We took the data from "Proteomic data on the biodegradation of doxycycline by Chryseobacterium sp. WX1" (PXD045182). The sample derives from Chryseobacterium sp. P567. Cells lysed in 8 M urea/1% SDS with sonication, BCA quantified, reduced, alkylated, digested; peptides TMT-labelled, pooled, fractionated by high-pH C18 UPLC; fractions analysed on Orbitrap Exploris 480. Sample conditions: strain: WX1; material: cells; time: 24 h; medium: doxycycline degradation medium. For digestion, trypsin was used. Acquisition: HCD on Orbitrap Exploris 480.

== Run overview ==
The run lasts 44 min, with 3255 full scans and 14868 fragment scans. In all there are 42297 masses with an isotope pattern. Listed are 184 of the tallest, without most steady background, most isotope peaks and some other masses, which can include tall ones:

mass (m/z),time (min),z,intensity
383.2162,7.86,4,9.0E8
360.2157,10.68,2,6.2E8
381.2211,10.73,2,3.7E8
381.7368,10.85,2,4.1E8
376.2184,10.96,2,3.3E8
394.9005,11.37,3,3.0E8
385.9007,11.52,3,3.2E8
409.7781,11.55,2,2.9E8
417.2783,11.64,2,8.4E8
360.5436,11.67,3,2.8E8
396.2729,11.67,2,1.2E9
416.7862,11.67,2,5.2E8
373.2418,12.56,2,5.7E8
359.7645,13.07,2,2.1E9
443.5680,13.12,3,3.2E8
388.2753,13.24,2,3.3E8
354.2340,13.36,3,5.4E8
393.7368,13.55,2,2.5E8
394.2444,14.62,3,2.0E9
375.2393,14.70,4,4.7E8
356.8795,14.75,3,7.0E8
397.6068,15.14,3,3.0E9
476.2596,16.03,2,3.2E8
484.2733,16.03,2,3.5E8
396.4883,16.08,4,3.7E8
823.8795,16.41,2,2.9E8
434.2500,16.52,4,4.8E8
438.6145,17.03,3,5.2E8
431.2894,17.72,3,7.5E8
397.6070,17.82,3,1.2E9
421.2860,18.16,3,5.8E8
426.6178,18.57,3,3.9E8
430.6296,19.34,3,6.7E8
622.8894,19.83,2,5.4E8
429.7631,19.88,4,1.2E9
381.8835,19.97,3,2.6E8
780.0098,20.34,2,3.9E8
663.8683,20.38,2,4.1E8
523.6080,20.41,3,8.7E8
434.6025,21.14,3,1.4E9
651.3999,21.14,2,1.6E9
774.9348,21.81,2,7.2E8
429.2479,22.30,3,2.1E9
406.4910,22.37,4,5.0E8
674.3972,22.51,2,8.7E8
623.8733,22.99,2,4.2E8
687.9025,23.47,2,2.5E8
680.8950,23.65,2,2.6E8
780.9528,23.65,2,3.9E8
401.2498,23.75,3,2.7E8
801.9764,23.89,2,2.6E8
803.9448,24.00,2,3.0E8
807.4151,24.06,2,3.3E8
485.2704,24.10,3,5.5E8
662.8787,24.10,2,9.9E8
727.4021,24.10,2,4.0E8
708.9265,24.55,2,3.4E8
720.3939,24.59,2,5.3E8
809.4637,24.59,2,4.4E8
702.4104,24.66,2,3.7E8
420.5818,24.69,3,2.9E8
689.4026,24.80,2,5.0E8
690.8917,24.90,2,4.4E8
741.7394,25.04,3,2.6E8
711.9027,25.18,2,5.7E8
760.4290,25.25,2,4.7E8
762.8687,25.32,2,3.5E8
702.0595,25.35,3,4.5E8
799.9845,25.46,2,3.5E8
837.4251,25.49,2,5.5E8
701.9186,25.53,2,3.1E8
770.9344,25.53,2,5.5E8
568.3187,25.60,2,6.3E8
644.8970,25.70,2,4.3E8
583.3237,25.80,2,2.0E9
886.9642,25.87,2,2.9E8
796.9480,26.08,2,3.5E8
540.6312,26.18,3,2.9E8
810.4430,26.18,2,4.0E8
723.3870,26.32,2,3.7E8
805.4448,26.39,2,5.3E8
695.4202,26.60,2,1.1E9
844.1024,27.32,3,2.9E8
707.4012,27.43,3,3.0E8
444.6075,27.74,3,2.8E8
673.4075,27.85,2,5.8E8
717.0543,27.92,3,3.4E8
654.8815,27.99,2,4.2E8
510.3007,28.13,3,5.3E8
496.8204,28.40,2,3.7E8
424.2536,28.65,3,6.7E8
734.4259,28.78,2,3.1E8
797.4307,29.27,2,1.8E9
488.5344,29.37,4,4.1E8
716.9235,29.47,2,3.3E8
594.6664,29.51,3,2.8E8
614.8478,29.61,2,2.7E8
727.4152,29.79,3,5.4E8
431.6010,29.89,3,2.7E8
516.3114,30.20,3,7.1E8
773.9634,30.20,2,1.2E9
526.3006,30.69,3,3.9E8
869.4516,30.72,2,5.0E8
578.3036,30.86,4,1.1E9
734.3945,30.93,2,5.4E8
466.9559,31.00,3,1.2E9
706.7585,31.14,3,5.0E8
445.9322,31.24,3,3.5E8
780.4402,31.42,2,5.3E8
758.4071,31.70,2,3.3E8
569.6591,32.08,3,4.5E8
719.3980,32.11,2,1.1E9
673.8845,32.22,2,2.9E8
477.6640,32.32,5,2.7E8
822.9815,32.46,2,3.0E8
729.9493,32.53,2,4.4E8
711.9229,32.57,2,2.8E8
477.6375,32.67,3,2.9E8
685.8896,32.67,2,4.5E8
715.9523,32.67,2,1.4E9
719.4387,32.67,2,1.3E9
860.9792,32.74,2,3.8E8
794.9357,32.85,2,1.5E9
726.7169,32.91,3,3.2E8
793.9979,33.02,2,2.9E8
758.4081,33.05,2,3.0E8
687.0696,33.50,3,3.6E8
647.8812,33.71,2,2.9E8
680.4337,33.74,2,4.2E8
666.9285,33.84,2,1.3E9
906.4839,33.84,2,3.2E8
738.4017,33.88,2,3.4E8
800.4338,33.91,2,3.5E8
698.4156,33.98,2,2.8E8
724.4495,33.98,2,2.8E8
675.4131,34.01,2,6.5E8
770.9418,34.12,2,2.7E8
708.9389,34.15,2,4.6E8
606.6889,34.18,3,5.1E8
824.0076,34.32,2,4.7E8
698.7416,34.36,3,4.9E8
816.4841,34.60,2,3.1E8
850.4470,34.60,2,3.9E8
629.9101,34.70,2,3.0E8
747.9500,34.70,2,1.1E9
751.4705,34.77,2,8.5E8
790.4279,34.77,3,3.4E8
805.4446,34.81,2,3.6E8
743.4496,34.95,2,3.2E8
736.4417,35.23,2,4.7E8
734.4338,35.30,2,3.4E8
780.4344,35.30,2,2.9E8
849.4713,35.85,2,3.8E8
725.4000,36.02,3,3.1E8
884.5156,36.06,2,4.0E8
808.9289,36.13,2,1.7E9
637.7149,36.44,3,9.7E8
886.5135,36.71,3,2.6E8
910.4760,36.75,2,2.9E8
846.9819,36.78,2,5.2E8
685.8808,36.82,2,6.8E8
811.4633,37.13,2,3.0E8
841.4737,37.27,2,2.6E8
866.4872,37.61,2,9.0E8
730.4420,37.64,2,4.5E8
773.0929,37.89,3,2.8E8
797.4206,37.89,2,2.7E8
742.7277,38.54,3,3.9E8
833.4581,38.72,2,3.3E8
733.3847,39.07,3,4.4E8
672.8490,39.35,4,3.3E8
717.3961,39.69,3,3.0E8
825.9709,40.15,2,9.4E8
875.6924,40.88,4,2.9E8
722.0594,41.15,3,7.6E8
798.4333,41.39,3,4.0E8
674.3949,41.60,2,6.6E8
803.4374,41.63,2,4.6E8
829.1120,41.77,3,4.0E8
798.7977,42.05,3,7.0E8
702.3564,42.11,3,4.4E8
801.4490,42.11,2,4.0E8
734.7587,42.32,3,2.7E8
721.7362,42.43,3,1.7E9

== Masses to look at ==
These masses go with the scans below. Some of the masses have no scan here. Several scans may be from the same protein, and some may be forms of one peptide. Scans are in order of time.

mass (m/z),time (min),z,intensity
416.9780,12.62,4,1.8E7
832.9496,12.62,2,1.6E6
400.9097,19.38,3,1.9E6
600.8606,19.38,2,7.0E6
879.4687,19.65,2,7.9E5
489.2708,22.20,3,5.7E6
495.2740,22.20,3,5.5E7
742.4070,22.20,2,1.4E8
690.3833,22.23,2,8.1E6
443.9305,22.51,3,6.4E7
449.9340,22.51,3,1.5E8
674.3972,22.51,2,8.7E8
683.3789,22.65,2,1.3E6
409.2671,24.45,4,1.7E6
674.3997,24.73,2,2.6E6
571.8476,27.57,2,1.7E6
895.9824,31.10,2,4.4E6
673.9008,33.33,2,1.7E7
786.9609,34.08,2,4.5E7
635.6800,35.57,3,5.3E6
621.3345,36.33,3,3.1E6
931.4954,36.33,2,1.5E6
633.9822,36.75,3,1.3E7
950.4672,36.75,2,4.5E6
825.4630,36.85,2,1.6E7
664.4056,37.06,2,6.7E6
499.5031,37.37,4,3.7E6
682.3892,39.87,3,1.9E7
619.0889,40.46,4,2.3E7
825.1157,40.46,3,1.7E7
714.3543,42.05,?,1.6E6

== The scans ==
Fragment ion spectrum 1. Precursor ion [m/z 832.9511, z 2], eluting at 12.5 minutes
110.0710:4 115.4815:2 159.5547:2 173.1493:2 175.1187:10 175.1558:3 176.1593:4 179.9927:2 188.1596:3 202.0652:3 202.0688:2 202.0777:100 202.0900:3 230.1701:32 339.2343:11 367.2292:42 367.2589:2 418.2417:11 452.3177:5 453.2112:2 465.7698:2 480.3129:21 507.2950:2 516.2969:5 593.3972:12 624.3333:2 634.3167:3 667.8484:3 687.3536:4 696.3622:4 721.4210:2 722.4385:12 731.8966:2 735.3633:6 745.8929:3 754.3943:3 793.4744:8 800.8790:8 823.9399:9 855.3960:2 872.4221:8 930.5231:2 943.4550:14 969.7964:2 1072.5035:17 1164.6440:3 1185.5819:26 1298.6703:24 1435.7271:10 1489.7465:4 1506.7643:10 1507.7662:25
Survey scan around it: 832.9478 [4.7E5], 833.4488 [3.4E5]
Assigned peaks: imm. H = 110.0710, y1 = 175.1187, cleaved tag = 230.1701, a1 = 339.2343, b1 = 367.2292, y4 = 418.2417, a2 = 452.3177, b6(2+) = 465.7698, b2 = 480.3129, b7-H2O(2+) = 507.2950, b7(2+) = 516.2969, b3 = 593.3972, b9(2+) = 624.3333, y6 = 634.3167, b10(2+) = 667.8484, b11-H2O(2+) = 687.3536, b11(2+) = 696.3622, b4 = 722.4385, y7 = 735.3633, b12(2+) = 745.8929, b5 = 793.4744, p-H2O(2+) = 823.9399, y8-NH3 = 855.3960, y8 = 872.4221, y9 = 943.4550, y10 = 1072.5035, y11 = 1185.5819, y12 = 1298.6703
Ranked matches:
* [TMT6plex]-HIIEAHTSESGVR: 0.99

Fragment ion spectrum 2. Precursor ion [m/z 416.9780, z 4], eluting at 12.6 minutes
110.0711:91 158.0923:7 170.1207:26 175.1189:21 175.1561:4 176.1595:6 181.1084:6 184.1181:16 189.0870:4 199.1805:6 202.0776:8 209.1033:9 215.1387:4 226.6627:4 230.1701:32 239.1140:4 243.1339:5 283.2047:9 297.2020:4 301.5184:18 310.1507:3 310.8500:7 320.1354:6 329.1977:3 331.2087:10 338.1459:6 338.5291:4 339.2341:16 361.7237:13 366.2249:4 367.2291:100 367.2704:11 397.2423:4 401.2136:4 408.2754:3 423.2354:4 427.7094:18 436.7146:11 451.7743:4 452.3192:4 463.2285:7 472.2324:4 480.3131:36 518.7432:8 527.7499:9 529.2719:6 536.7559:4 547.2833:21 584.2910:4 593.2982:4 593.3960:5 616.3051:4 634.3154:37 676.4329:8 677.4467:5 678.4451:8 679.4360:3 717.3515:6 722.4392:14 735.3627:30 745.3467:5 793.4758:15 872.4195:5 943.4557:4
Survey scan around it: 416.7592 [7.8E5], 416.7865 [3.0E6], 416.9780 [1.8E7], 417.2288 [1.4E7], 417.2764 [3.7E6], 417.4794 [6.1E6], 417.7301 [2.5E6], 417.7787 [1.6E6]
Same neutral mass as scan 1, at another charge and at about the same time. Shared peaks include that scan's b3, b4, b5, y1, y6, y7, y8 and y9.
Assigned peaks: imm. H = 110.0711, y1-NH3 = 158.0923, y1 = 175.1189, int. AH-CO = 181.1084, b1(2+) = 184.1181, int. TS = 189.0870, int. AH = 209.1033, int. IE-CO = 215.1387, cleaved tag = 230.1701, int. HT = 239.1140, int. IE = 243.1339, b3(2+) = 297.2020, int. AHT = 310.1507, b6(3+) = 310.8500, int. EAH-H2O = 320.1354, y3 = 331.2087, int. EAH = 338.1459, a1 = 339.2341, b4(2+) = 361.7237, b1 = 367.2291, b5(2+) = 397.2423, y4-NH3 = 401.2136, y8-H2O(2+) = 427.7094, y8(2+) = 436.7146, a2 = 452.3192, y9-H2O(2+) = 463.2285, y9(2+) = 472.2324, b2 = 480.3131, y10-H2O(2+) = 527.7499, y5-H2O = 529.2719, y10(2+) = 536.7559, y5 = 547.2833, y11-H2O(2+) = 584.2910, y11(2+) = 593.2982, b3 = 593.3960, y6-H2O = 616.3051, y6 = 634.3154, y7-H2O = 717.3515, b4 = 722.4392, y7 = 735.3627, b5 = 793.4758, y8 = 872.4195, y9 = 943.4557
Ranked matches:
* [TMT6plex]-HIIEAHTSESGVR: 0.99

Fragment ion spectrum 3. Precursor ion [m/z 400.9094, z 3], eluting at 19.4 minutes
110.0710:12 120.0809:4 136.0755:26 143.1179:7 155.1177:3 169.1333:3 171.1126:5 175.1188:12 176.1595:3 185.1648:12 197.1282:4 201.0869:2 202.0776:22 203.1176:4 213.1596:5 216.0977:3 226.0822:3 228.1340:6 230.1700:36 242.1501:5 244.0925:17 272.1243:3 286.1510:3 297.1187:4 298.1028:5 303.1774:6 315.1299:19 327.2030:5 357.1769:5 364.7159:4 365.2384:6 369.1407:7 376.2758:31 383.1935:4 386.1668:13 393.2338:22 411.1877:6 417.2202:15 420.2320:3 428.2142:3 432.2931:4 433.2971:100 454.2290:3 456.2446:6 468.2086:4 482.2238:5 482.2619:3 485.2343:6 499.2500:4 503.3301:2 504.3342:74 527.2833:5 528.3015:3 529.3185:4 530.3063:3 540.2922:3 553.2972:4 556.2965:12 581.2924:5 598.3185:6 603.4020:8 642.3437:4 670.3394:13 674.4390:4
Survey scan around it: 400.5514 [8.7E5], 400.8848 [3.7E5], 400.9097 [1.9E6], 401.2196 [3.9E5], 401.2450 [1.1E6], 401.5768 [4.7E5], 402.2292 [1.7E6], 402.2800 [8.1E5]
Assigned peaks: int. AV-CO = 143.1179, int. AV = 171.1126, a2 = 185.1648, int. EA = 201.0869, b2 = 213.1596, int. NE-CO = 216.0977, int. NE-H2O = 226.0822, int. LN = 228.1340, cleaved tag = 230.1700, int. AAV = 242.1501, int. NE = 244.0925, int. EAA = 272.1243, int. NEA-H2O = 297.1187, int. NEA = 315.1299, b3 = 327.2030, int. LNE = 357.1769, y1 = 376.2758, int. NEAA = 386.1668, int. LNEA = 428.2142, y2 = 433.2971, b4 = 456.2446, y3 = 504.3342, b5 = 527.2833, b6-NH3 = 581.2924, b6 = 598.3185, y4 = 603.4020, y5 = 674.4390
Ranked matches:
* VLNEAAVAGK[TMT6plex]: 0.99

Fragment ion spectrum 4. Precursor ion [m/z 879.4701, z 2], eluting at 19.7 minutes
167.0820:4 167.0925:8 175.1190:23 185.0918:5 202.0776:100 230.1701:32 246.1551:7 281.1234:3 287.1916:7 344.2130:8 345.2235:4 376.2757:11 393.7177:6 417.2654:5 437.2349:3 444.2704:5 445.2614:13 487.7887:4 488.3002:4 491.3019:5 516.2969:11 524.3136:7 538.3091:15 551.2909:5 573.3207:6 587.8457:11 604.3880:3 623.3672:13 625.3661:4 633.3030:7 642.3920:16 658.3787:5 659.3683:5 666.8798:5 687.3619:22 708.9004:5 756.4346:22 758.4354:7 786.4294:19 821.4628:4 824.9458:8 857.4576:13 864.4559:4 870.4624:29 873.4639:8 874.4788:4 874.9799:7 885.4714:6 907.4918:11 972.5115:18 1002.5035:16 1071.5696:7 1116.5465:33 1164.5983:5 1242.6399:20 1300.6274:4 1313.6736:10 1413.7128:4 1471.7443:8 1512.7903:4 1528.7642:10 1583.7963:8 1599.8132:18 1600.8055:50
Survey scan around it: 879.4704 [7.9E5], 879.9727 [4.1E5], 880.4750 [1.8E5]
Assigned peaks: int. PS-H2O = 167.0820, y1 = 175.1190, int. PS = 185.0918, cleaved tag = 230.1701, y2 = 246.1551, b1 = 287.1916, b2 = 344.2130, y3 = 345.2235, a3 = 417.2654, b3 = 445.2614, a4 = 488.3002, b4 = 516.2969, b5 = 573.3207, y6-NH3 = 625.3661, y6 = 642.3920, a6 = 659.3683, b6 = 687.3619, y7 = 756.4346, a7 = 758.4354, b7 = 786.4294, p-H2O(2+) = 870.4624, b8 = 873.4639, y8 = 885.4714, y9 = 972.5115, b9 = 1002.5035, y10 = 1071.5696, b10 = 1116.5465, y12 = 1242.6399, b12 = 1300.6274, y13 = 1313.6736, b13 = 1413.7128, y15 = 1471.7443, b14 = 1512.7903
Ranked matches:
* [TMT6plex]-GGTAGNVSENPSIVAR: 0.99

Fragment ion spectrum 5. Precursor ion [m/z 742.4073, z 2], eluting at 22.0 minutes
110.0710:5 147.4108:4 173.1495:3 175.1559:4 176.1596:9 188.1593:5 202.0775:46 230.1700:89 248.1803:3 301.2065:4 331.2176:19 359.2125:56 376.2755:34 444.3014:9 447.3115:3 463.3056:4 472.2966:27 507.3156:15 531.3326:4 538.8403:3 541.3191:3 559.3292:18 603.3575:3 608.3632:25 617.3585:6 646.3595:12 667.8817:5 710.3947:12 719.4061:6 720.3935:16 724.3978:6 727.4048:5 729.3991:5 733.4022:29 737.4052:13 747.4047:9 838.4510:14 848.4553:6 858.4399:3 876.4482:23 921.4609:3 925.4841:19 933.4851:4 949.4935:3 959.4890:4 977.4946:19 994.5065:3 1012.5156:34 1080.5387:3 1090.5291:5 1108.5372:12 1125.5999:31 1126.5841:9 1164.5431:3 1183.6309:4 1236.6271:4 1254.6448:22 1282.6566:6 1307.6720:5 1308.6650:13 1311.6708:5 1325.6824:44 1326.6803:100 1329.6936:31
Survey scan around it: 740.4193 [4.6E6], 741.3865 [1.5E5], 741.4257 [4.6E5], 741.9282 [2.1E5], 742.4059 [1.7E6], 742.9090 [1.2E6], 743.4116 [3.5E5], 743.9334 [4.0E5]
Assigned peaks: cleaved tag = 230.1700, a1 = 331.2176, b1 = 359.2125, y1 = 376.2755, a2 = 444.3014, b2 = 472.2966, y2 = 507.3156, a3 = 531.3326, b3-H2O = 541.3191, b3 = 559.3292, y3 = 608.3632, b4 = 646.3595, b5-H2O = 729.3991, p-H2O(2+) = 733.4022, y4 = 737.4052, b5 = 747.4047, y5 = 838.4510, a6 = 848.4553, b6-H2O = 858.4399, b6 = 876.4482, y6 = 925.4841, b7-H2O = 959.4890, b7 = 977.4946, y7-H2O = 994.5065, y7 = 1012.5156, a8 = 1080.5387, b8-H2O = 1090.5291, b8 = 1108.5372, y8 = 1125.5999
Ranked matches:
* [TMT6plex]-ELSSTETMK[TMT6plex]: 0.99

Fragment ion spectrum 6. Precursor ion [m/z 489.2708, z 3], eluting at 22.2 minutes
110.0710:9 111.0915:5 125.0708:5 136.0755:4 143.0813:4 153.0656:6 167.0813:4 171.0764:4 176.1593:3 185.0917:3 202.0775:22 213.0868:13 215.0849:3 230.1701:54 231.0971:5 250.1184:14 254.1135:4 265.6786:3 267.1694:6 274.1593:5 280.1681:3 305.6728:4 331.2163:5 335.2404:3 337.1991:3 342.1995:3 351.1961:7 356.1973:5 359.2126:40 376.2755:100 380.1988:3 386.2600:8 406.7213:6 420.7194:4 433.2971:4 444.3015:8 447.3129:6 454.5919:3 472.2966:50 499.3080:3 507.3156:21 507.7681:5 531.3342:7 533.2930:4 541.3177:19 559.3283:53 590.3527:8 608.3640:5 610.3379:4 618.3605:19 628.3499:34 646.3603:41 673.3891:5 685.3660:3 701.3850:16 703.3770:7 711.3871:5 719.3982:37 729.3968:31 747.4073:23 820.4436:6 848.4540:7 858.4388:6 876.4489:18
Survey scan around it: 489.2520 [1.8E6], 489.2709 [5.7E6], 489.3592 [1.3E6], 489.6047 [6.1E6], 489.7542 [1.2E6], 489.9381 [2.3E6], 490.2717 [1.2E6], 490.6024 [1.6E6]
Compared with scan 5, the neutral mass is about 18.01 Da lighter. Recurring here: that scan's b1, b2, b3, b4, b5, b6, y1 and y2. Moved by the same mass: scan 5's y3 to 590.3527, y4 to 719.3982, y5 to 820.4436.
Assigned peaks: int. ET[Dehydrated]-CO = 185.0917, int. ET[Dehydrated] = 213.0868, int. T[Dehydrated]M = 215.0849, cleaved tag = 230.1701, int. TE = 231.0971, a1 = 331.2163, y4-H2O(2+) = 351.1961, b1 = 359.2126, y1 = 376.2755, a2 = 444.3015, b2 = 472.2966, y2 = 507.3156, a3 = 531.3342, b3-H2O = 541.3177, b3 = 559.3283, y3 = 590.3527, b4-H2O = 628.3499, b4 = 646.3603, y4-H2O = 701.3850, y4 = 719.3982, b5-H2O = 729.3968, b5 = 747.4073, y5 = 820.4436, a6 = 848.4540, b6-H2O = 858.4388, b6 = 876.4489
Ranked matches:
* [TMT6plex]-ELSSTET[Dehydrated]MK[TMT6plex]: 0.70
* [TMT6plex]-ELSSTE[Dehydrated]TMK[TMT6plex]: 0.15
* none of these: 0.15

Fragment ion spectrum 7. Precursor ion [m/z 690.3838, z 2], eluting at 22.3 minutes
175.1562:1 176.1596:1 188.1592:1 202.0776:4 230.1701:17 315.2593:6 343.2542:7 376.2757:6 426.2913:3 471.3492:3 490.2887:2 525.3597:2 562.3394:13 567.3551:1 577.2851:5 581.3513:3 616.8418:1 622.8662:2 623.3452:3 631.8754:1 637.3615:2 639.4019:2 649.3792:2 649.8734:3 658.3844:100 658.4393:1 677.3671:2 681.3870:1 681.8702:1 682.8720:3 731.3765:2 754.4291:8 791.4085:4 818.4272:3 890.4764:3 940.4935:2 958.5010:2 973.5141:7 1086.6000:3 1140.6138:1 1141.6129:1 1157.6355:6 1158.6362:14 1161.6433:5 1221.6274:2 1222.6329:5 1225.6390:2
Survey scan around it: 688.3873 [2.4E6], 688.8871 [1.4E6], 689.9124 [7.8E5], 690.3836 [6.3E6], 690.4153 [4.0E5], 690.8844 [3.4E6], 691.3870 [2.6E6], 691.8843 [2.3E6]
Assigned peaks: cleaved tag = 230.1701, a1 = 315.2593, b1 = 343.2542, y1 = 376.2757, b2-CH4SO = 426.2913, b2 = 490.2887, b3-CH4SO = 525.3597, y3 = 562.3394, b4-CH4SO = 639.4019, p-CH4SO(2+) = 658.3844, y4 = 677.3671, p-NH3(2+) = 681.8702, b5-CH4SO = 754.4291, y5 = 791.4085, b5 = 818.4272, y6 = 890.4764, b7-CH4SO = 940.4935, y7-CH4SO = 973.5141
Ranked matches:
* [TMT6plex]-LM[Oxidation]VNDGEK[TMT6plex]: 0.99

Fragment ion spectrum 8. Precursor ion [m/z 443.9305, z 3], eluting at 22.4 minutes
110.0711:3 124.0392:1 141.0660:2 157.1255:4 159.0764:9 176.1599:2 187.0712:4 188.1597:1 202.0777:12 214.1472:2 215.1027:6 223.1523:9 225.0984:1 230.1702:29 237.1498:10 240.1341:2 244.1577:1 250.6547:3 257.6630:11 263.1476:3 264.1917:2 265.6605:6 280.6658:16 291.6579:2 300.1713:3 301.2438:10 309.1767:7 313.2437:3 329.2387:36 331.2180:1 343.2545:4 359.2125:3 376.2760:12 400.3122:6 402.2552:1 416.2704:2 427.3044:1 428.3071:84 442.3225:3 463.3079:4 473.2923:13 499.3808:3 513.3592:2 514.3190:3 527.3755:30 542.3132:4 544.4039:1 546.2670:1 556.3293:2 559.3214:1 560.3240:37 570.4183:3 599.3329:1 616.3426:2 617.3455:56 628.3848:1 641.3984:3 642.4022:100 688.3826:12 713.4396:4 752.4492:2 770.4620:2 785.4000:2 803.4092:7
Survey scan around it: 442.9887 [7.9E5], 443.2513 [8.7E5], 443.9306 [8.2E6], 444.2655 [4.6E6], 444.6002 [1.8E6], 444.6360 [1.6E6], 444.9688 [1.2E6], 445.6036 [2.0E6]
Assigned peaks: int. DA-CO = 159.0764, int. DA = 187.0712, int. VD = 215.1027, y2-H2O(2+) = 223.1523, cleaved tag = 230.1702, y3(2+) = 280.6658, y4-H2O(2+) = 300.1713, a1 = 301.2438, y4(2+) = 309.1767, b1 = 329.2387, y1 = 376.2760, a2 = 400.3122, b2 = 428.3071, y2 = 463.3079, a3 = 499.3808, b3 = 527.3755, y3-H2O = 542.3132, y3 = 560.3240, y4-H2O = 599.3329, y4 = 617.3455, b4 = 642.4022, y5 = 688.3826, b5 = 713.4396, b6-H2O = 752.4492, b6 = 770.4620, y6-H2O = 785.4000, y6 = 803.4092
Ranked matches:
* [TMT6plex]-VVVDAGD[Dehydrated]SK[TMT6plex]: 0.70
* [TMT6plex]-VVVDAGDS[Dehydrated]K[TMT6plex]: 0.20

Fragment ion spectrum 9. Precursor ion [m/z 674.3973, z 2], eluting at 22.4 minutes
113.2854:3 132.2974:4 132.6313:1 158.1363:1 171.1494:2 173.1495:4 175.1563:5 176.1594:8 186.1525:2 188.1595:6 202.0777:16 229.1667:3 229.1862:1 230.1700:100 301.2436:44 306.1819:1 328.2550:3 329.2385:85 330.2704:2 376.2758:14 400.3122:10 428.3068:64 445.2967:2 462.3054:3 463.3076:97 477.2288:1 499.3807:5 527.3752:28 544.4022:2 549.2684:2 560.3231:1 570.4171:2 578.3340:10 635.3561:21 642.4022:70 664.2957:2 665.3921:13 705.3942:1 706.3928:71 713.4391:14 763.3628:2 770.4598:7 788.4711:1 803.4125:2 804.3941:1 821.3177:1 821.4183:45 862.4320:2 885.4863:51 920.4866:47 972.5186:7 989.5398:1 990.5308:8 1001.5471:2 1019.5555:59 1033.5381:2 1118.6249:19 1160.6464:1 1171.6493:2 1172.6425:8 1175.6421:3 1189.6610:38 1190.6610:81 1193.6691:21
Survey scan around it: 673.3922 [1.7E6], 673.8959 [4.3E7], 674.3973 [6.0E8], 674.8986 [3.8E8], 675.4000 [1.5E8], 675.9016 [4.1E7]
Assigned peaks: cleaved tag = 230.1700, a1 = 301.2436, b1 = 329.2385, y1 = 376.2758, a2 = 400.3122, b2 = 428.3068, y2-H2O = 445.2967, y2 = 463.3076, a3 = 499.3807, b3 = 527.3752, y3-H2O = 560.3231, y3 = 578.3340, y4 = 635.3561, b4 = 642.4022, p-H2O(2+) = 665.3921, y5 = 706.3928, b5 = 713.4391, b6 = 770.4598, y6-H2O = 803.4125, y6-NH3 = 804.3941, y6 = 821.4183, b7 = 885.4863, y7 = 920.4866, b8 = 972.5186, y8-H2O = 1001.5471, y8 = 1019.5555
Ranked matches:
* [TMT6plex]-VVVDAGDSK[TMT6plex]: 0.99

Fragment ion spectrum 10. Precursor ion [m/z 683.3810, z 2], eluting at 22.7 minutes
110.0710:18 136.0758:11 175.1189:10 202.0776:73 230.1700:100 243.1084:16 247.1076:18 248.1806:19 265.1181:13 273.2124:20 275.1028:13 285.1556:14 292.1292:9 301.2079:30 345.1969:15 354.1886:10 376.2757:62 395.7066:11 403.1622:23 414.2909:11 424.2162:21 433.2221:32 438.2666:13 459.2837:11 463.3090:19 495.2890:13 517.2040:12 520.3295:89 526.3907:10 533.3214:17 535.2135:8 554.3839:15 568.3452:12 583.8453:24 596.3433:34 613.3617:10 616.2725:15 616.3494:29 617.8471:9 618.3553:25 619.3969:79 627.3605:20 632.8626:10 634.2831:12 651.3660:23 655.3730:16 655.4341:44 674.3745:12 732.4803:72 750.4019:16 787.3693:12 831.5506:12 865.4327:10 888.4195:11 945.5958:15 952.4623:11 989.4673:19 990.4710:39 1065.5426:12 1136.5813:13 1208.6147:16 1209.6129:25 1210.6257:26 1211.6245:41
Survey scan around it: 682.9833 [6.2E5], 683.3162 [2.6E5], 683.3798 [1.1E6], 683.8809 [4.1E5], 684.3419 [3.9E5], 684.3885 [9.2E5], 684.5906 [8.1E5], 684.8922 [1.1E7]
Assigned peaks: imm. Y = 136.0758, cleaved tag = 230.1700, a2 = 265.1181, b2-H2O = 275.1028, y1 = 376.2757, b3-H2O = 403.1622, y2 = 463.3090, b4-H2O = 517.2040, y3 = 520.3295, b4 = 535.2135, b5-H2O = 616.2725, y4 = 619.3969, b5 = 634.2831, p-H2O(2+) = 674.3745, y5 = 732.4803, y6 = 831.5506, y7 = 945.5958
Ranked matches:
* EYQNVIVGSK[TMT6plex]: 0.99

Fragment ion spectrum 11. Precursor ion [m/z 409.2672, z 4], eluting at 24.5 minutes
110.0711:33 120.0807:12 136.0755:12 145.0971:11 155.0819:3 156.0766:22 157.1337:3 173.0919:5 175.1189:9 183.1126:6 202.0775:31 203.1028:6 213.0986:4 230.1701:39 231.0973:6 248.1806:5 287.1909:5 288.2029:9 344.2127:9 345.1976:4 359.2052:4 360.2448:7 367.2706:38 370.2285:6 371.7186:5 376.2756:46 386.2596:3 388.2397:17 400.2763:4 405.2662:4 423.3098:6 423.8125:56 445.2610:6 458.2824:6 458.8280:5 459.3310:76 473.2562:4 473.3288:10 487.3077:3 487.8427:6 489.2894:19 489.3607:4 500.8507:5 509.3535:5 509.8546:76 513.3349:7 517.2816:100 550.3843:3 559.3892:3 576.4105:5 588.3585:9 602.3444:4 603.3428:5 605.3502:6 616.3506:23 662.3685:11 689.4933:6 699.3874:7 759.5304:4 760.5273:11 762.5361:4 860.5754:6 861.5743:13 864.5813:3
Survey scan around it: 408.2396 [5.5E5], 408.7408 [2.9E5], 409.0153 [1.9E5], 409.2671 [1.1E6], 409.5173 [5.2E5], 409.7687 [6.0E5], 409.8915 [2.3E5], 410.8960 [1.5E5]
Assigned peaks: int. TA-CO = 145.0971, int. TA-H2O = 155.0819, int. TA = 173.0919, int. TE-CO = 203.1028, cleaved tag = 230.1701, int. TE = 231.0973, b1 = 287.1909, a2 = 360.2448, y2(2+) = 367.2706, b2-H2O = 370.2285, y1 = 376.2756, b2 = 388.2397, y3(2+) = 423.8125, y4(2+) = 459.3310, a3 = 489.2894, y5-H2O(2+) = 500.8507, y5(2+) = 509.8546, b3 = 517.2816, y6-H2O(2+) = 550.3843, y6(2+) = 559.3892, a4 = 588.3585, b4 = 616.3506, b5-H2O = 699.3874
Ranked matches:
* [TMT6plex]-GTEVTALK[TMT6plex]K[TMT6plex]: 0.99

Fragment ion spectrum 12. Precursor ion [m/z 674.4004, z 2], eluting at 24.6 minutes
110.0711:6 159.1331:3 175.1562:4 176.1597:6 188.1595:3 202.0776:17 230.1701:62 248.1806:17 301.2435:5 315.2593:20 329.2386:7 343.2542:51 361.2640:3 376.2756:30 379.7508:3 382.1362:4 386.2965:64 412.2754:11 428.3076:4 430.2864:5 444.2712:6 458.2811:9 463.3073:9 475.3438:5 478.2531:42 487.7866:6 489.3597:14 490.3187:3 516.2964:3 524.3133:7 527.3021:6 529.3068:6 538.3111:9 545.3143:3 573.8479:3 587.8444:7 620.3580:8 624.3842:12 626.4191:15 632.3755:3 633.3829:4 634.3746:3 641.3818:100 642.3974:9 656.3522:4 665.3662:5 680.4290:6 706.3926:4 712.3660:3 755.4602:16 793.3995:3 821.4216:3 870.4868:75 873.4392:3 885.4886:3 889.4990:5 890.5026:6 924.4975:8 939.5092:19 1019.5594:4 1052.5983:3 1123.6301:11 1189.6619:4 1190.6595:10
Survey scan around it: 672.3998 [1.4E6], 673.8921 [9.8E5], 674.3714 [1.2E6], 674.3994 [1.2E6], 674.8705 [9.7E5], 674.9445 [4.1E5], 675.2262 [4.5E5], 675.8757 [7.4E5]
Same precursor as scan 9, but 2 min later. The peaks in common include that scan's b2, b4, b7, y1, y2, y5, y6 and y8.
Assigned peaks: cleaved tag = 230.1701, a1 = 301.2435, b1 = 329.2386, y1 = 376.2756, b2 = 428.3076, y2 = 463.3073, b4 = 642.3974, y5 = 706.3926, y6 = 821.4216, b7 = 885.4886, y8 = 1019.5594
Ranked matches:
* [TMT6plex]-VVVDAGDSK[TMT6plex]: 0.90

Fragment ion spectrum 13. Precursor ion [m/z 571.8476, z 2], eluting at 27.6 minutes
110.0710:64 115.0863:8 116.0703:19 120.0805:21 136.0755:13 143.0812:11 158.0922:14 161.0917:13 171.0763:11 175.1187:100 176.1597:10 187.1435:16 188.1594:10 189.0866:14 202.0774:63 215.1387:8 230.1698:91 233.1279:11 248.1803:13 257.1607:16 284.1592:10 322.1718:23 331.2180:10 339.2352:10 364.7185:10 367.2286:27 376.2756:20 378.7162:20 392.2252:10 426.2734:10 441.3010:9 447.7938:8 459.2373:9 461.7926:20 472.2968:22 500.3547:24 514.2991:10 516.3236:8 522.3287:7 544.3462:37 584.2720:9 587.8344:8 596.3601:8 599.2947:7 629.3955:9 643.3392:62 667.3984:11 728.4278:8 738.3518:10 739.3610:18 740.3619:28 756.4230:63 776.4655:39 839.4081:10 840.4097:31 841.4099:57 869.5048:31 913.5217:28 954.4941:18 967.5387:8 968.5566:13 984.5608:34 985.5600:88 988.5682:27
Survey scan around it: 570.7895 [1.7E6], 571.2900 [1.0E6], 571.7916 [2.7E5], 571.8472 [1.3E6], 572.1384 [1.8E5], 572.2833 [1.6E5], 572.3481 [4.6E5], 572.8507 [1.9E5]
Assigned peaks: imm. H = 110.0710, imm. F = 120.0805, y1-NH3 = 158.0922, y1 = 175.1187, cleaved tag = 230.1698, y2-NH3 = 257.1607, a1 = 339.2352, b1 = 367.2286, b4(2+) = 378.7162, y4 = 500.3547, b2 = 514.2991, y5 = 629.3955, b3 = 643.3392, a4 = 728.4278, b4 = 756.4230, y6 = 776.4655, b5 = 869.5048
Ranked matches:
* [TMT6plex]-HFEIIVR: 0.99

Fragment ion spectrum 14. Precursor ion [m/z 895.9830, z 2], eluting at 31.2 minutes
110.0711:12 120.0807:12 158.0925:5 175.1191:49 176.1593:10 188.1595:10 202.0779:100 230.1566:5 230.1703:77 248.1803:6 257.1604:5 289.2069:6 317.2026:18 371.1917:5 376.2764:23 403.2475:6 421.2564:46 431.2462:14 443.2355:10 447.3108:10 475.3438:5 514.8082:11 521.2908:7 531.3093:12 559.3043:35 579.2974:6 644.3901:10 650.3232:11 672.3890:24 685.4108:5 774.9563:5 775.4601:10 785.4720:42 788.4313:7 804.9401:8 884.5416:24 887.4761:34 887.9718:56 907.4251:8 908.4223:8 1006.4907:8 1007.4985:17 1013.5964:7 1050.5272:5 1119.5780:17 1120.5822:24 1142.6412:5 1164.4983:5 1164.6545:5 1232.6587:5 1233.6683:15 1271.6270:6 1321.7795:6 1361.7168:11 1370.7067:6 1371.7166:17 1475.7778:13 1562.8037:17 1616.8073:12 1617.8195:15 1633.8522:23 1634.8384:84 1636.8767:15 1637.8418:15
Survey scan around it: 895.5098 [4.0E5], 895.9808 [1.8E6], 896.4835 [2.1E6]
Assigned peaks: imm. F = 120.0807, y1-NH3 = 158.0925, y1 = 175.1191, cleaved tag = 230.1703, y2-NH3 = 257.1604, a1 = 289.2069, b1 = 317.2026, a2 = 403.2475, y3 = 421.2564, b2 = 431.2462, a3 = 531.3093, b3 = 559.3043, a4 = 644.3901, y5 = 650.3232, b4 = 672.3890, b5 = 785.4720, b6 = 884.5416, p-NH3(2+) = 887.4761, p-NH3(2+) M+1 = 887.9718, y7 = 907.4251, y7 M+1 = 908.4223, y8 = 1006.4907, y9 = 1119.5780, y9 M+1 = 1120.5822, y10 = 1232.6587, b10 = 1370.7067
Ranked matches:
* [TMT6plex]-SNQILVQENDFVR: 0.99

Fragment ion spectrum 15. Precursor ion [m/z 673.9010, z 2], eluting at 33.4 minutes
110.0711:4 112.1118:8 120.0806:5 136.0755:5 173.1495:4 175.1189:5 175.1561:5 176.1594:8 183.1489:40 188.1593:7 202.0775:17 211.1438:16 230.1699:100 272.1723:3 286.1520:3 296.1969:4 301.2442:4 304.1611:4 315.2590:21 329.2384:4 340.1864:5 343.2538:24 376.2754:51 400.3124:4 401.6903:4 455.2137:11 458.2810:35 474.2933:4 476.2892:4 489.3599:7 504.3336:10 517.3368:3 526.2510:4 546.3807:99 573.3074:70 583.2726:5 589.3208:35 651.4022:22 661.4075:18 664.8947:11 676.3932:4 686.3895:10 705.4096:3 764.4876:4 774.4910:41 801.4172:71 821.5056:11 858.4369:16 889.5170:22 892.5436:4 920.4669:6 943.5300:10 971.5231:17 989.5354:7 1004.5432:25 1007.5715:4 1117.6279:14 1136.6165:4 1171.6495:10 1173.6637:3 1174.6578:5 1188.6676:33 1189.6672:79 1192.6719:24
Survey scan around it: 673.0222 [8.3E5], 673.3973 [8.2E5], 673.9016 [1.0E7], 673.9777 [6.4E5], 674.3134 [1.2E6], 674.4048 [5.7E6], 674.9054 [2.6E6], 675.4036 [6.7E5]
Assigned peaks: cleaved tag = 230.1699, a1 = 315.2590, b1 = 343.2538, y1 = 376.2754, b2 = 458.2810, y2 = 489.3599, y3 = 546.3807, b3 = 573.3074, y4 = 661.4075, p-H2O(2+) = 664.8947, b4 = 686.3895, y5 = 774.4910, b5 = 801.4172, b6 = 858.4369, y6 = 889.5170, a7 = 943.5300, b7 = 971.5231, y7 = 1004.5432
Ranked matches:
* [TMT6plex]-IDDLN[Deamidated]GLK[TMT6plex]: 0.99

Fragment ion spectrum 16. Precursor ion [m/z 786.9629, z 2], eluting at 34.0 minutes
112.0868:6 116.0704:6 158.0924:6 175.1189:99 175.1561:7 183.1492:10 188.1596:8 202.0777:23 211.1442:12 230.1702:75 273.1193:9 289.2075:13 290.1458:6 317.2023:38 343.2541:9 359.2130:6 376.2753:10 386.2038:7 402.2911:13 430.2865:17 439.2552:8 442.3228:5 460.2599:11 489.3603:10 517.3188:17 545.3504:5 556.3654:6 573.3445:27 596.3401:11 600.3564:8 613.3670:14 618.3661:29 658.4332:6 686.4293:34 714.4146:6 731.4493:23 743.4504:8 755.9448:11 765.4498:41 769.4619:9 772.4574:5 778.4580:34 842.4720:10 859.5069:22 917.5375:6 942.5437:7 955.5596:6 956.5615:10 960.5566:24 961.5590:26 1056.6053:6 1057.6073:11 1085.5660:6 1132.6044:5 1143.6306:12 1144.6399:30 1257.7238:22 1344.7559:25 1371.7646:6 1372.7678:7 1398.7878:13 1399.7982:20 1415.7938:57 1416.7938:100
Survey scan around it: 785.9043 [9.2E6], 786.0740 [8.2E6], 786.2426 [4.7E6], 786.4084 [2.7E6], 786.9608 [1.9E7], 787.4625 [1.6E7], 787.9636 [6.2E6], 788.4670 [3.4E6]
Assigned peaks: imm. R-NH3 = 112.0868, y1-NH3 = 158.0924, y1 = 175.1189, int. PL-CO = 183.1492, int. PL = 211.1442, cleaved tag = 230.1702, y2-NH3 = 273.1193, a1 = 289.2075, y2 = 290.1458, b1 = 317.2023, y3-NH3 = 386.2038, a2 = 402.2911, b2 = 430.2865, int. PLLD = 439.2552, b3 = 517.3188, y5-NH3 = 596.3401, b4-H2O = 600.3564, y5 = 613.3670, b4 = 618.3661, y6 = 714.4146, b5 = 731.4493, y7 = 842.4720, b6 = 859.5069, b7-H2O = 942.5437, y8 = 955.5596, b7 = 960.5566, b7 M+1 = 961.5590, y9 = 1056.6053, b8 = 1057.6073, y10 = 1143.6306
Ranked matches:
* [TMT6plex]-SLSTIQTPLLDR: 0.99

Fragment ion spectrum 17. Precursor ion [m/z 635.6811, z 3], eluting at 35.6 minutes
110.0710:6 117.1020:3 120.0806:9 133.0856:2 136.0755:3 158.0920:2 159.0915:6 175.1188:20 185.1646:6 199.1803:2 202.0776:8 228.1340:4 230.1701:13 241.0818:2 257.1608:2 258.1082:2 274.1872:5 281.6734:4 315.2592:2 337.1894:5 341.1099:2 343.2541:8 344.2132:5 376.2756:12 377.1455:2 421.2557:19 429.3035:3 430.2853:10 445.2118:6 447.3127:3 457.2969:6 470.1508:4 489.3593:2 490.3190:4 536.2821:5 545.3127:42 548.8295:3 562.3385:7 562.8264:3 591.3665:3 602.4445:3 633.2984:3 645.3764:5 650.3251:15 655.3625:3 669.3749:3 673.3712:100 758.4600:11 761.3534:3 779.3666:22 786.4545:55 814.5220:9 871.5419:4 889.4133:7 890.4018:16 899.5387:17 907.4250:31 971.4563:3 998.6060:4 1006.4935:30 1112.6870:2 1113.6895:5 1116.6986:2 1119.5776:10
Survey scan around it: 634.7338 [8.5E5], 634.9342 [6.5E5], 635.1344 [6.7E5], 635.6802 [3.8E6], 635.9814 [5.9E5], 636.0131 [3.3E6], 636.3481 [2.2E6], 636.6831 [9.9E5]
Compared with scan 14, the neutral mass is about 114.07 Da heavier. The peaks in common include that scan's y1, y3, y5, y7, y8 and y9. Moved by the same mass: that scan's b2 to 545.3127 (b3 here), b3 to 673.3712 (b4 here), b4 to 786.4545 (b5 here), b5 to 899.5387 (b6 here), b6 to 998.6060 (b7 here).
Assigned peaks: imm. F = 120.0806, y1-NH3 = 158.0920, y1 = 175.1188, int. VQ = 228.1340, cleaved tag = 230.1701, y2-NH3 = 257.1608, int. QE = 258.1082, y2 = 274.1872, a1 = 315.2592, b1 = 343.2541, int. NDF = 377.1455, y3 = 421.2557, b2 = 430.2853, y7-H2O(2+) = 445.2118, y4 = 536.2821, b3 = 545.3127, y5-NH3 = 633.2984, a4 = 645.3764, y5 = 650.3251, b4-H2O = 655.3625, b4 = 673.3712, a5 = 758.4600, y6-H2O = 761.3534, y6 = 779.3666, b5 = 786.4545, a6 = 871.5419, y7-H2O = 889.4133, y7-NH3 = 890.4018, b6 = 899.5387, y7 = 907.4250, b7 = 998.6060, y8 = 1006.4935, y9 = 1119.5776
Ranked matches:
* [TMT6plex]-LSN[Deamidated]QILVQENDFVR: 0.98

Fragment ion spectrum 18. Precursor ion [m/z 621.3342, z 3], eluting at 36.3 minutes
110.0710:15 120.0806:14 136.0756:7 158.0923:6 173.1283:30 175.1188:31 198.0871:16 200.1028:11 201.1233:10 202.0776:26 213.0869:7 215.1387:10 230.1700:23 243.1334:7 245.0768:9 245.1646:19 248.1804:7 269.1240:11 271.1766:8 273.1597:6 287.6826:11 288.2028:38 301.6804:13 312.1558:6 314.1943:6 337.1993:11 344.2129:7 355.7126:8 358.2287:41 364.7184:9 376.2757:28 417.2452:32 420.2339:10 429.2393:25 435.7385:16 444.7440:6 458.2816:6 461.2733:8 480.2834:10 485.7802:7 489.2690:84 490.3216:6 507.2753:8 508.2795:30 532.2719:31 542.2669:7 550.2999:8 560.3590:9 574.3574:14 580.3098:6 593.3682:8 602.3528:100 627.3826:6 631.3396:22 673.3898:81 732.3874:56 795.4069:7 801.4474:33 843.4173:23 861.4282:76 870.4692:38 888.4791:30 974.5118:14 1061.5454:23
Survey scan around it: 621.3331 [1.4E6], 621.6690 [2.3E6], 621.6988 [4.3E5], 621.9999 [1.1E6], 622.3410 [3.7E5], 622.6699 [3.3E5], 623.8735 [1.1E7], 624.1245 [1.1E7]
Assigned peaks: y1-NH3 = 158.0923, int. SI-CO = 173.1283, y1 = 175.1188, int. AQ = 200.1028, int. SI = 201.1233, int. IE-CO = 215.1387, cleaved tag = 230.1700, int. IE = 243.1334, int. DE = 245.0768, y2-NH3 = 271.1766, y2 = 288.2028, b1 = 358.2287, y3 = 417.2452, a2 = 461.2733, b2 = 489.2690, y4 = 532.2719, a3 = 574.3574, b3 = 602.3528, y5 = 631.3396, b4 = 673.3898, y6 = 732.3874, b5 = 801.4474, y7-H2O = 843.4173, y7 = 861.4282, b6-H2O = 870.4692, b6 = 888.4791, y8 = 974.5118, y9 = 1061.5454
Ranked matches:
* [TMT6plex]-QMIAQSIETVDEIR: 0.99

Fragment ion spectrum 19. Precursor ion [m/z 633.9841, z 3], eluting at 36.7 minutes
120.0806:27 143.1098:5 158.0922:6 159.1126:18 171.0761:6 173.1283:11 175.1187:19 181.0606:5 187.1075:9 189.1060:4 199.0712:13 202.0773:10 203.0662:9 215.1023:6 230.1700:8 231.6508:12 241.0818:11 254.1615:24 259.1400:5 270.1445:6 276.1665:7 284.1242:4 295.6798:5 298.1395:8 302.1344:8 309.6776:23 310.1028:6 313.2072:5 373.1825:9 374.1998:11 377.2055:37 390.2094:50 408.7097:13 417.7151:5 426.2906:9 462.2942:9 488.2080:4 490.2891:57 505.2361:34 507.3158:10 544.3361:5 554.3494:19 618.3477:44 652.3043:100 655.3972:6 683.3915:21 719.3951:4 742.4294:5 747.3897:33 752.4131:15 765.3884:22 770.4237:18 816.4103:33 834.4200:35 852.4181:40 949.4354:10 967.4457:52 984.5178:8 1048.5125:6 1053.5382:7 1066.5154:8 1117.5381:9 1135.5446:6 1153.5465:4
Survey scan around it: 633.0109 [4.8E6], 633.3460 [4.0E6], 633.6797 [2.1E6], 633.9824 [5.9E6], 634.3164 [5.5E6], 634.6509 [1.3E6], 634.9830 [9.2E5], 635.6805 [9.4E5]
Assigned peaks: imm. F = 120.0806, y1-NH3 = 158.0922, int. SV-CO = 159.1126, y1 = 175.1187, int. SV = 187.1075, int. DS = 203.0662, int. VD = 215.1023, cleaved tag = 230.1700, y2-NH3 = 259.1400, y2 = 276.1665, int. SVD-H2O = 284.1242, int. SVD = 302.1344, y3-NH3 = 373.1825, b1 = 377.2055, y3 = 390.2094, b2-CH4SO = 426.2906, a2 = 462.2942, y4-NH3 = 488.2080, b2 = 490.2891, y4 = 505.2361, b3-CH4SO = 554.3494, b3 = 618.3477, y5 = 652.3043, b4-CH4SO = 683.3915, a4 = 719.3951, b4 = 747.3897, y6 = 765.3884, b5-CH4SO = 770.4237, b5-H2O = 816.4103, b5 = 834.4200, y7 = 852.4181, y8-H2O = 949.4354, y8 = 967.4457, b7-CH4SO = 984.5178, b7 = 1048.5125, y9 = 1066.5154, b8-H2O = 1117.5381, b8 = 1135.5446, y10 = 1153.5465
Ranked matches:
* [TMT6plex]-M[Oxidation]LQESVDSLFDNTR: 0.99

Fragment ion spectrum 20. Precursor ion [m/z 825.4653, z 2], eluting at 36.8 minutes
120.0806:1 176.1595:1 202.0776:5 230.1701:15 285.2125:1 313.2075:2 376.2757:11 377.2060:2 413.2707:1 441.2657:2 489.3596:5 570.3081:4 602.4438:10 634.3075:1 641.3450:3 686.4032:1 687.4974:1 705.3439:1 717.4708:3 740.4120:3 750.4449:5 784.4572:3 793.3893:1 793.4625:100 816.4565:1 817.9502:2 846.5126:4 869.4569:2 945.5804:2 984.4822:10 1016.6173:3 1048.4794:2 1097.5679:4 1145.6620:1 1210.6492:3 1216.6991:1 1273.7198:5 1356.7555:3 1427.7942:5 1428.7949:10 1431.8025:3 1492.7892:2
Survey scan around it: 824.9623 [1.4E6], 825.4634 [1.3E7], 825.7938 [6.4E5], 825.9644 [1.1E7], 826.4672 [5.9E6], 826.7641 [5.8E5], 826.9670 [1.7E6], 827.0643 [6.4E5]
Assigned peaks: cleaved tag = 230.1701, y1 = 376.2757, b1 = 377.2060, b3-CH4SO = 441.2657, y2 = 489.3596, b4-CH4SO = 570.3081, y3 = 602.4438, b4 = 634.3075, b5-CH4SO = 641.3450, b5 = 705.3439, y4 = 717.4708, b6-CH4SO = 740.4120, p-CH4SO(2+) = 793.4625, p-H2O(2+) = 816.4565, y5 = 846.5126, b7-CH4SO = 869.4569, y6 = 945.5804, b8-CH4SO = 984.4822, y7 = 1016.6173, b8 = 1048.4794, b9-CH4SO = 1097.5679, y8 = 1145.6620, b10-CH4SO = 1210.6492, y9 = 1216.6991, y10 = 1273.7198
Ranked matches:
* [TMT6plex]-M[Oxidation]GAEAVEDLLK[TMT6plex]: 0.99

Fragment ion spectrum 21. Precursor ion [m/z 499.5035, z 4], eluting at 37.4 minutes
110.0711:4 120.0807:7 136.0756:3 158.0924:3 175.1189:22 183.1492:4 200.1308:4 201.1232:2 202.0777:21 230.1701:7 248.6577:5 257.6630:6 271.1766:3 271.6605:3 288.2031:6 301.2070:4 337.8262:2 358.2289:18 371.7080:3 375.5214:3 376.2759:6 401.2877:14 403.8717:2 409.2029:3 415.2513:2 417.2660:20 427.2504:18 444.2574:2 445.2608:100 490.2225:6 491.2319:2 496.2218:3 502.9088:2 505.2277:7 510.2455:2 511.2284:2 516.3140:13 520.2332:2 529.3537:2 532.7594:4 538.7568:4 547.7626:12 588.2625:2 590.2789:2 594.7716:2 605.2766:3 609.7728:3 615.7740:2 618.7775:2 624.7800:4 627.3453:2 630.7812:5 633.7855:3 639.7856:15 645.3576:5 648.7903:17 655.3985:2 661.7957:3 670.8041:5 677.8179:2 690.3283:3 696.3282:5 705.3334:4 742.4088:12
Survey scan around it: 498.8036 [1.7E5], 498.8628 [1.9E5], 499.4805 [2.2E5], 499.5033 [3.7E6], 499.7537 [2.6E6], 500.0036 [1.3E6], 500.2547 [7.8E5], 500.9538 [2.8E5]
Assigned peaks: y1-NH3 = 158.0924, y1 = 175.1189, int. LS = 201.1232, cleaved tag = 230.1701, y2-NH3 = 271.1766, y2 = 288.2031, b1 = 301.2070, b2 = 358.2289, y6(2+) = 371.7080, y3 = 401.2877, a3 = 417.2660, b3-H2O = 427.2504, b3 = 445.2608, y4 = 516.3140, y11-NH3(2+) = 618.7775, y5-H2O = 627.3453, y5 = 645.3576, b5 = 655.3985, y12-H2O(2+) = 661.7957, y12(2+) = 670.8041, y6 = 742.4088
Ranked matches:
* [TMT6plex]-AGSPLSDGSITPEDILR + a calcium ion in place of two protons (+37.947 Da) (site open): 0.90

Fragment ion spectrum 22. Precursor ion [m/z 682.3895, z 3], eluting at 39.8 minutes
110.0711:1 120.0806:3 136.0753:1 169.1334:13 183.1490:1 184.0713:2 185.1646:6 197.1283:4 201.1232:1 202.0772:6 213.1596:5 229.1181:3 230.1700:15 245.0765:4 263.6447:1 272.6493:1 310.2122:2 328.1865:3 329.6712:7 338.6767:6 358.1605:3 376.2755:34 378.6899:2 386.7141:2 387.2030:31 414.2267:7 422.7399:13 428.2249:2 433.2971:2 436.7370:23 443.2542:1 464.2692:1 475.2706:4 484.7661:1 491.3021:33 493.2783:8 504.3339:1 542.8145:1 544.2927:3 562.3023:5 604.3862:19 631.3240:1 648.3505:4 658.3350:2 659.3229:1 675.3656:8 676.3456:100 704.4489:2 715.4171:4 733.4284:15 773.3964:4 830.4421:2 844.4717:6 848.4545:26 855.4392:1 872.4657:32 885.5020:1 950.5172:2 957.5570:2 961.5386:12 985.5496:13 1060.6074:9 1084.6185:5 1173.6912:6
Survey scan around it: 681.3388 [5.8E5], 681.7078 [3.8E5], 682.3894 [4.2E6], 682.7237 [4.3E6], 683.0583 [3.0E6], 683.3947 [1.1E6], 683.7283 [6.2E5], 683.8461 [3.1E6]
Assigned peaks: int. PV-CO = 169.1334, int. VI-CO = 185.1646, int. PV = 197.1283, int. LD-CO = 201.1232, int. VI = 213.1596, int. LD = 229.1181, cleaved tag = 230.1700, int. DE = 245.0765, int. PVI = 310.2122, int. VLD = 328.1865, int. LDE = 358.1605, y1 = 376.2755, b3 = 475.2706, y2 = 491.3021, b4-H2O = 544.2927, b4 = 562.3023, y3 = 604.3862, a5 = 648.3505, b5-H2O = 658.3350, b5-NH3 = 659.3229, b5 = 676.3456, y4-H2O = 715.4171, y4 = 733.4284, b6 = 773.3964, y5-H2O = 830.4421, a7 = 844.4717, y5 = 848.4545, b7-NH3 = 855.4392, b7 = 872.4657, a8 = 957.5570, y6 = 961.5386, b8 = 985.5496, y7 = 1060.6074, b9 = 1084.6185, y8 = 1173.6912
Ranked matches:
* [TMT6plex]-SGTSNPVIVLDEIDK[TMT6plex]: 0.99

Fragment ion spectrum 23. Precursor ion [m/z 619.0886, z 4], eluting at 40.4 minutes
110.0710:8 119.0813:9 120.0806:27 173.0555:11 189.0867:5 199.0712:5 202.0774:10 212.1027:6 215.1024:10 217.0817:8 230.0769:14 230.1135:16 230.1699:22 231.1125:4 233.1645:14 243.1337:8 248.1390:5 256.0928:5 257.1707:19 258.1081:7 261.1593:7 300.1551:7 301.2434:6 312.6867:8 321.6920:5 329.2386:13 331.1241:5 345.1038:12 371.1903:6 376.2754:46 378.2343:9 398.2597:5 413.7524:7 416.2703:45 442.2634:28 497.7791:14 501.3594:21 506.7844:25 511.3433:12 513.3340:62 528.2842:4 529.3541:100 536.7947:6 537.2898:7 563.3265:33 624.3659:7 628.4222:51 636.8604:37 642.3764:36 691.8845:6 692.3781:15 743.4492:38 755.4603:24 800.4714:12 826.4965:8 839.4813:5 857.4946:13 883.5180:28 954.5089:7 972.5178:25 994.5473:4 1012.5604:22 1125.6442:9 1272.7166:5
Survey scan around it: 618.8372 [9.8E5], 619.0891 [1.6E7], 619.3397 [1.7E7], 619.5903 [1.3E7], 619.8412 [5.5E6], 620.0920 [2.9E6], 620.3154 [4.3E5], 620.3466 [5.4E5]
Assigned peaks: imm. H = 110.0710, imm. F = 120.0806, int. DG = 173.0555, int. DT-CO = 189.0867, int. DT-H2O = 199.0712, int. TQ-H2O = 212.1027, int. VD = 215.1024, int. DT = 217.0817, int. DGG = 230.0769, int. TQ = 230.1135, cleaved tag = 230.1699, int. FL-CO = 233.1645, int. LE = 243.1337, y2(2+) = 257.1707, int. EGA = 258.1081, int. FL = 261.1593, int. LEG = 300.1551, a1 = 301.2434, y3-H2O(2+) = 312.6867, y3(2+) = 321.6920, b1 = 329.2386, int. GGDT = 331.1241, int. DGGD = 345.1038, int. LEGA = 371.1903, y1 = 376.2754, y4(2+) = 378.2343, b2-H2O = 398.2597, y5(2+) = 413.7524, b2 = 416.2703, y6(2+) = 442.2634, y7-H2O(2+) = 497.7791, a3 = 501.3594, y7(2+) = 506.7844, b3-H2O = 511.3433, y2 = 513.3340, b3 = 529.3541, y8(2+) = 563.3265, y3-H2O = 624.3659, b4 = 628.4222, y9(2+) = 636.8604, y3 = 642.3764, y10-H2O(2+) = 691.8845, y10-NH3(2+) = 692.3781, b5 = 743.4492, y4 = 755.4603, b6 = 800.4714, y5 = 826.4965, b7-H2O = 839.4813, b7 = 857.4946, y6 = 883.5180, b8-H2O = 954.5089, b8 = 972.5178, y7-H2O = 994.5473, y7 = 1012.5604, y8 = 1125.6442, y9 = 1272.7166
Ranked matches:
* [TMT6plex]-VSIVDGGDTQFLEGALEHK[TMT6plex]: 0.99

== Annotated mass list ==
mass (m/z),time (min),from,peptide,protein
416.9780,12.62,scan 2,[TMT6plex]-HIIEAHTSESGVR,lon
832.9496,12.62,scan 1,[TMT6plex]-HIIEAHTSESGVR,lon
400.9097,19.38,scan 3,VLNEAAVAGK[TMT6plex],rpoC
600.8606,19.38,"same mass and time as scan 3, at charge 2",VLNEAAVAGK[TMT6plex],rpoC
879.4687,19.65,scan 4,[TMT6plex]-GGTAGNVSENPSIVAR,rpoC
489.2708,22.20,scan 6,[TMT6plex]-ELSSTET[Dehydrated]MK[TMT6plex] (site uncertain),rpoC
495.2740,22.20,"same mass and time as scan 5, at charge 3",[TMT6plex]-ELSSTETMK[TMT6plex],rpoC
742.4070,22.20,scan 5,[TMT6plex]-ELSSTETMK[TMT6plex],rpoC
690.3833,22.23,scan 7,[TMT6plex]-LM[Oxidation]VNDGEK[TMT6plex],rpoC
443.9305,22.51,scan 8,[TMT6plex]-VVVDAGD[Dehydrated]SK[TMT6plex] (site uncertain),rpoC
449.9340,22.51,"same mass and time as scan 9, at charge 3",[TMT6plex]-VVVDAGDSK[TMT6plex],rpoC
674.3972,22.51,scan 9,[TMT6plex]-VVVDAGDSK[TMT6plex],rpoC
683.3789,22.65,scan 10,EYQNVIVGSK[TMT6plex],rpoC
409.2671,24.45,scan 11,[TMT6plex]-GTEVTALK[TMT6plex]K[TMT6plex],rpoC
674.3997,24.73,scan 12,[TMT6plex]-VVVDAGDSK[TMT6plex],rpoC
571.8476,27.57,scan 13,[TMT6plex]-HFEIIVR,rpoC
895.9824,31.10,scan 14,[TMT6plex]-SNQILVQENDFVR,rpoC
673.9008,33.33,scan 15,[TMT6plex]-IDDLN[Deamidated]GLK[TMT6plex],rpoC
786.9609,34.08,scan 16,[TMT6plex]-SLSTIQTPLLDR,lon
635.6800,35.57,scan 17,[TMT6plex]-LSN[Deamidated]QILVQENDFVR,rpoC
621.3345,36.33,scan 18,[TMT6plex]-QMIAQSIETVDEIR,rpoC
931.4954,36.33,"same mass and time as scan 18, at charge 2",[TMT6plex]-QMIAQSIETVDEIR,rpoC
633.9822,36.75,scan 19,[TMT6plex]-M[Oxidation]LQESVDSLFDNTR,rpoC
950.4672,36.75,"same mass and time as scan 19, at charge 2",[TMT6plex]-M[Oxidation]LQESVDSLFDNTR,rpoC
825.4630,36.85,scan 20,[TMT6plex]-M[Oxidation]GAEAVEDLLK[TMT6plex],rpoC
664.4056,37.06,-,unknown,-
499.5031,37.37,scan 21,"[TMT6plex]-AGSPLSDGSITPEDILR, carrying a calcium ion in place of two protons (+37.947 Da) at an undetermined site",rpoC
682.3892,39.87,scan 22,[TMT6plex]-SGTSNPVIVLDEIDK[TMT6plex],lon
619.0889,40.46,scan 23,[TMT6plex]-VSIVDGGDTQFLEGALEHK[TMT6plex],rpoC
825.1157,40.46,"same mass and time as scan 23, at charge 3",[TMT6plex]-VSIVDGGDTQFLEGALEHK[TMT6plex],rpoC
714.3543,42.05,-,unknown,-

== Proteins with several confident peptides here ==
- Scans 1, 2, 16 and 22: 3 peptides of Lon protease (lon, A0A411DP11, Chryseobacterium indologenes). These scans cover residues 442-456, 503-514 and 560-572 of its 801 residues.
- Scans 3, 4, 5, 6, 7, 8, 9, 10, 11, 12, 13, 14, 15, 17, 18, 19, 20, 21 and 23: 16 peptides of DNA-directed RNA polymerase subunit beta' (rpoC, A0A411DI51, Chryseobacterium indologenes). These scans cover residues 190-200, 312-325, 530-538, 664-677, 826-834, 945-960, 1107-1114, 1191-1221, 1251-1257, 1263-1281, 1296-1304, 1371-1388 and 1405-1414 of its 1421 residues.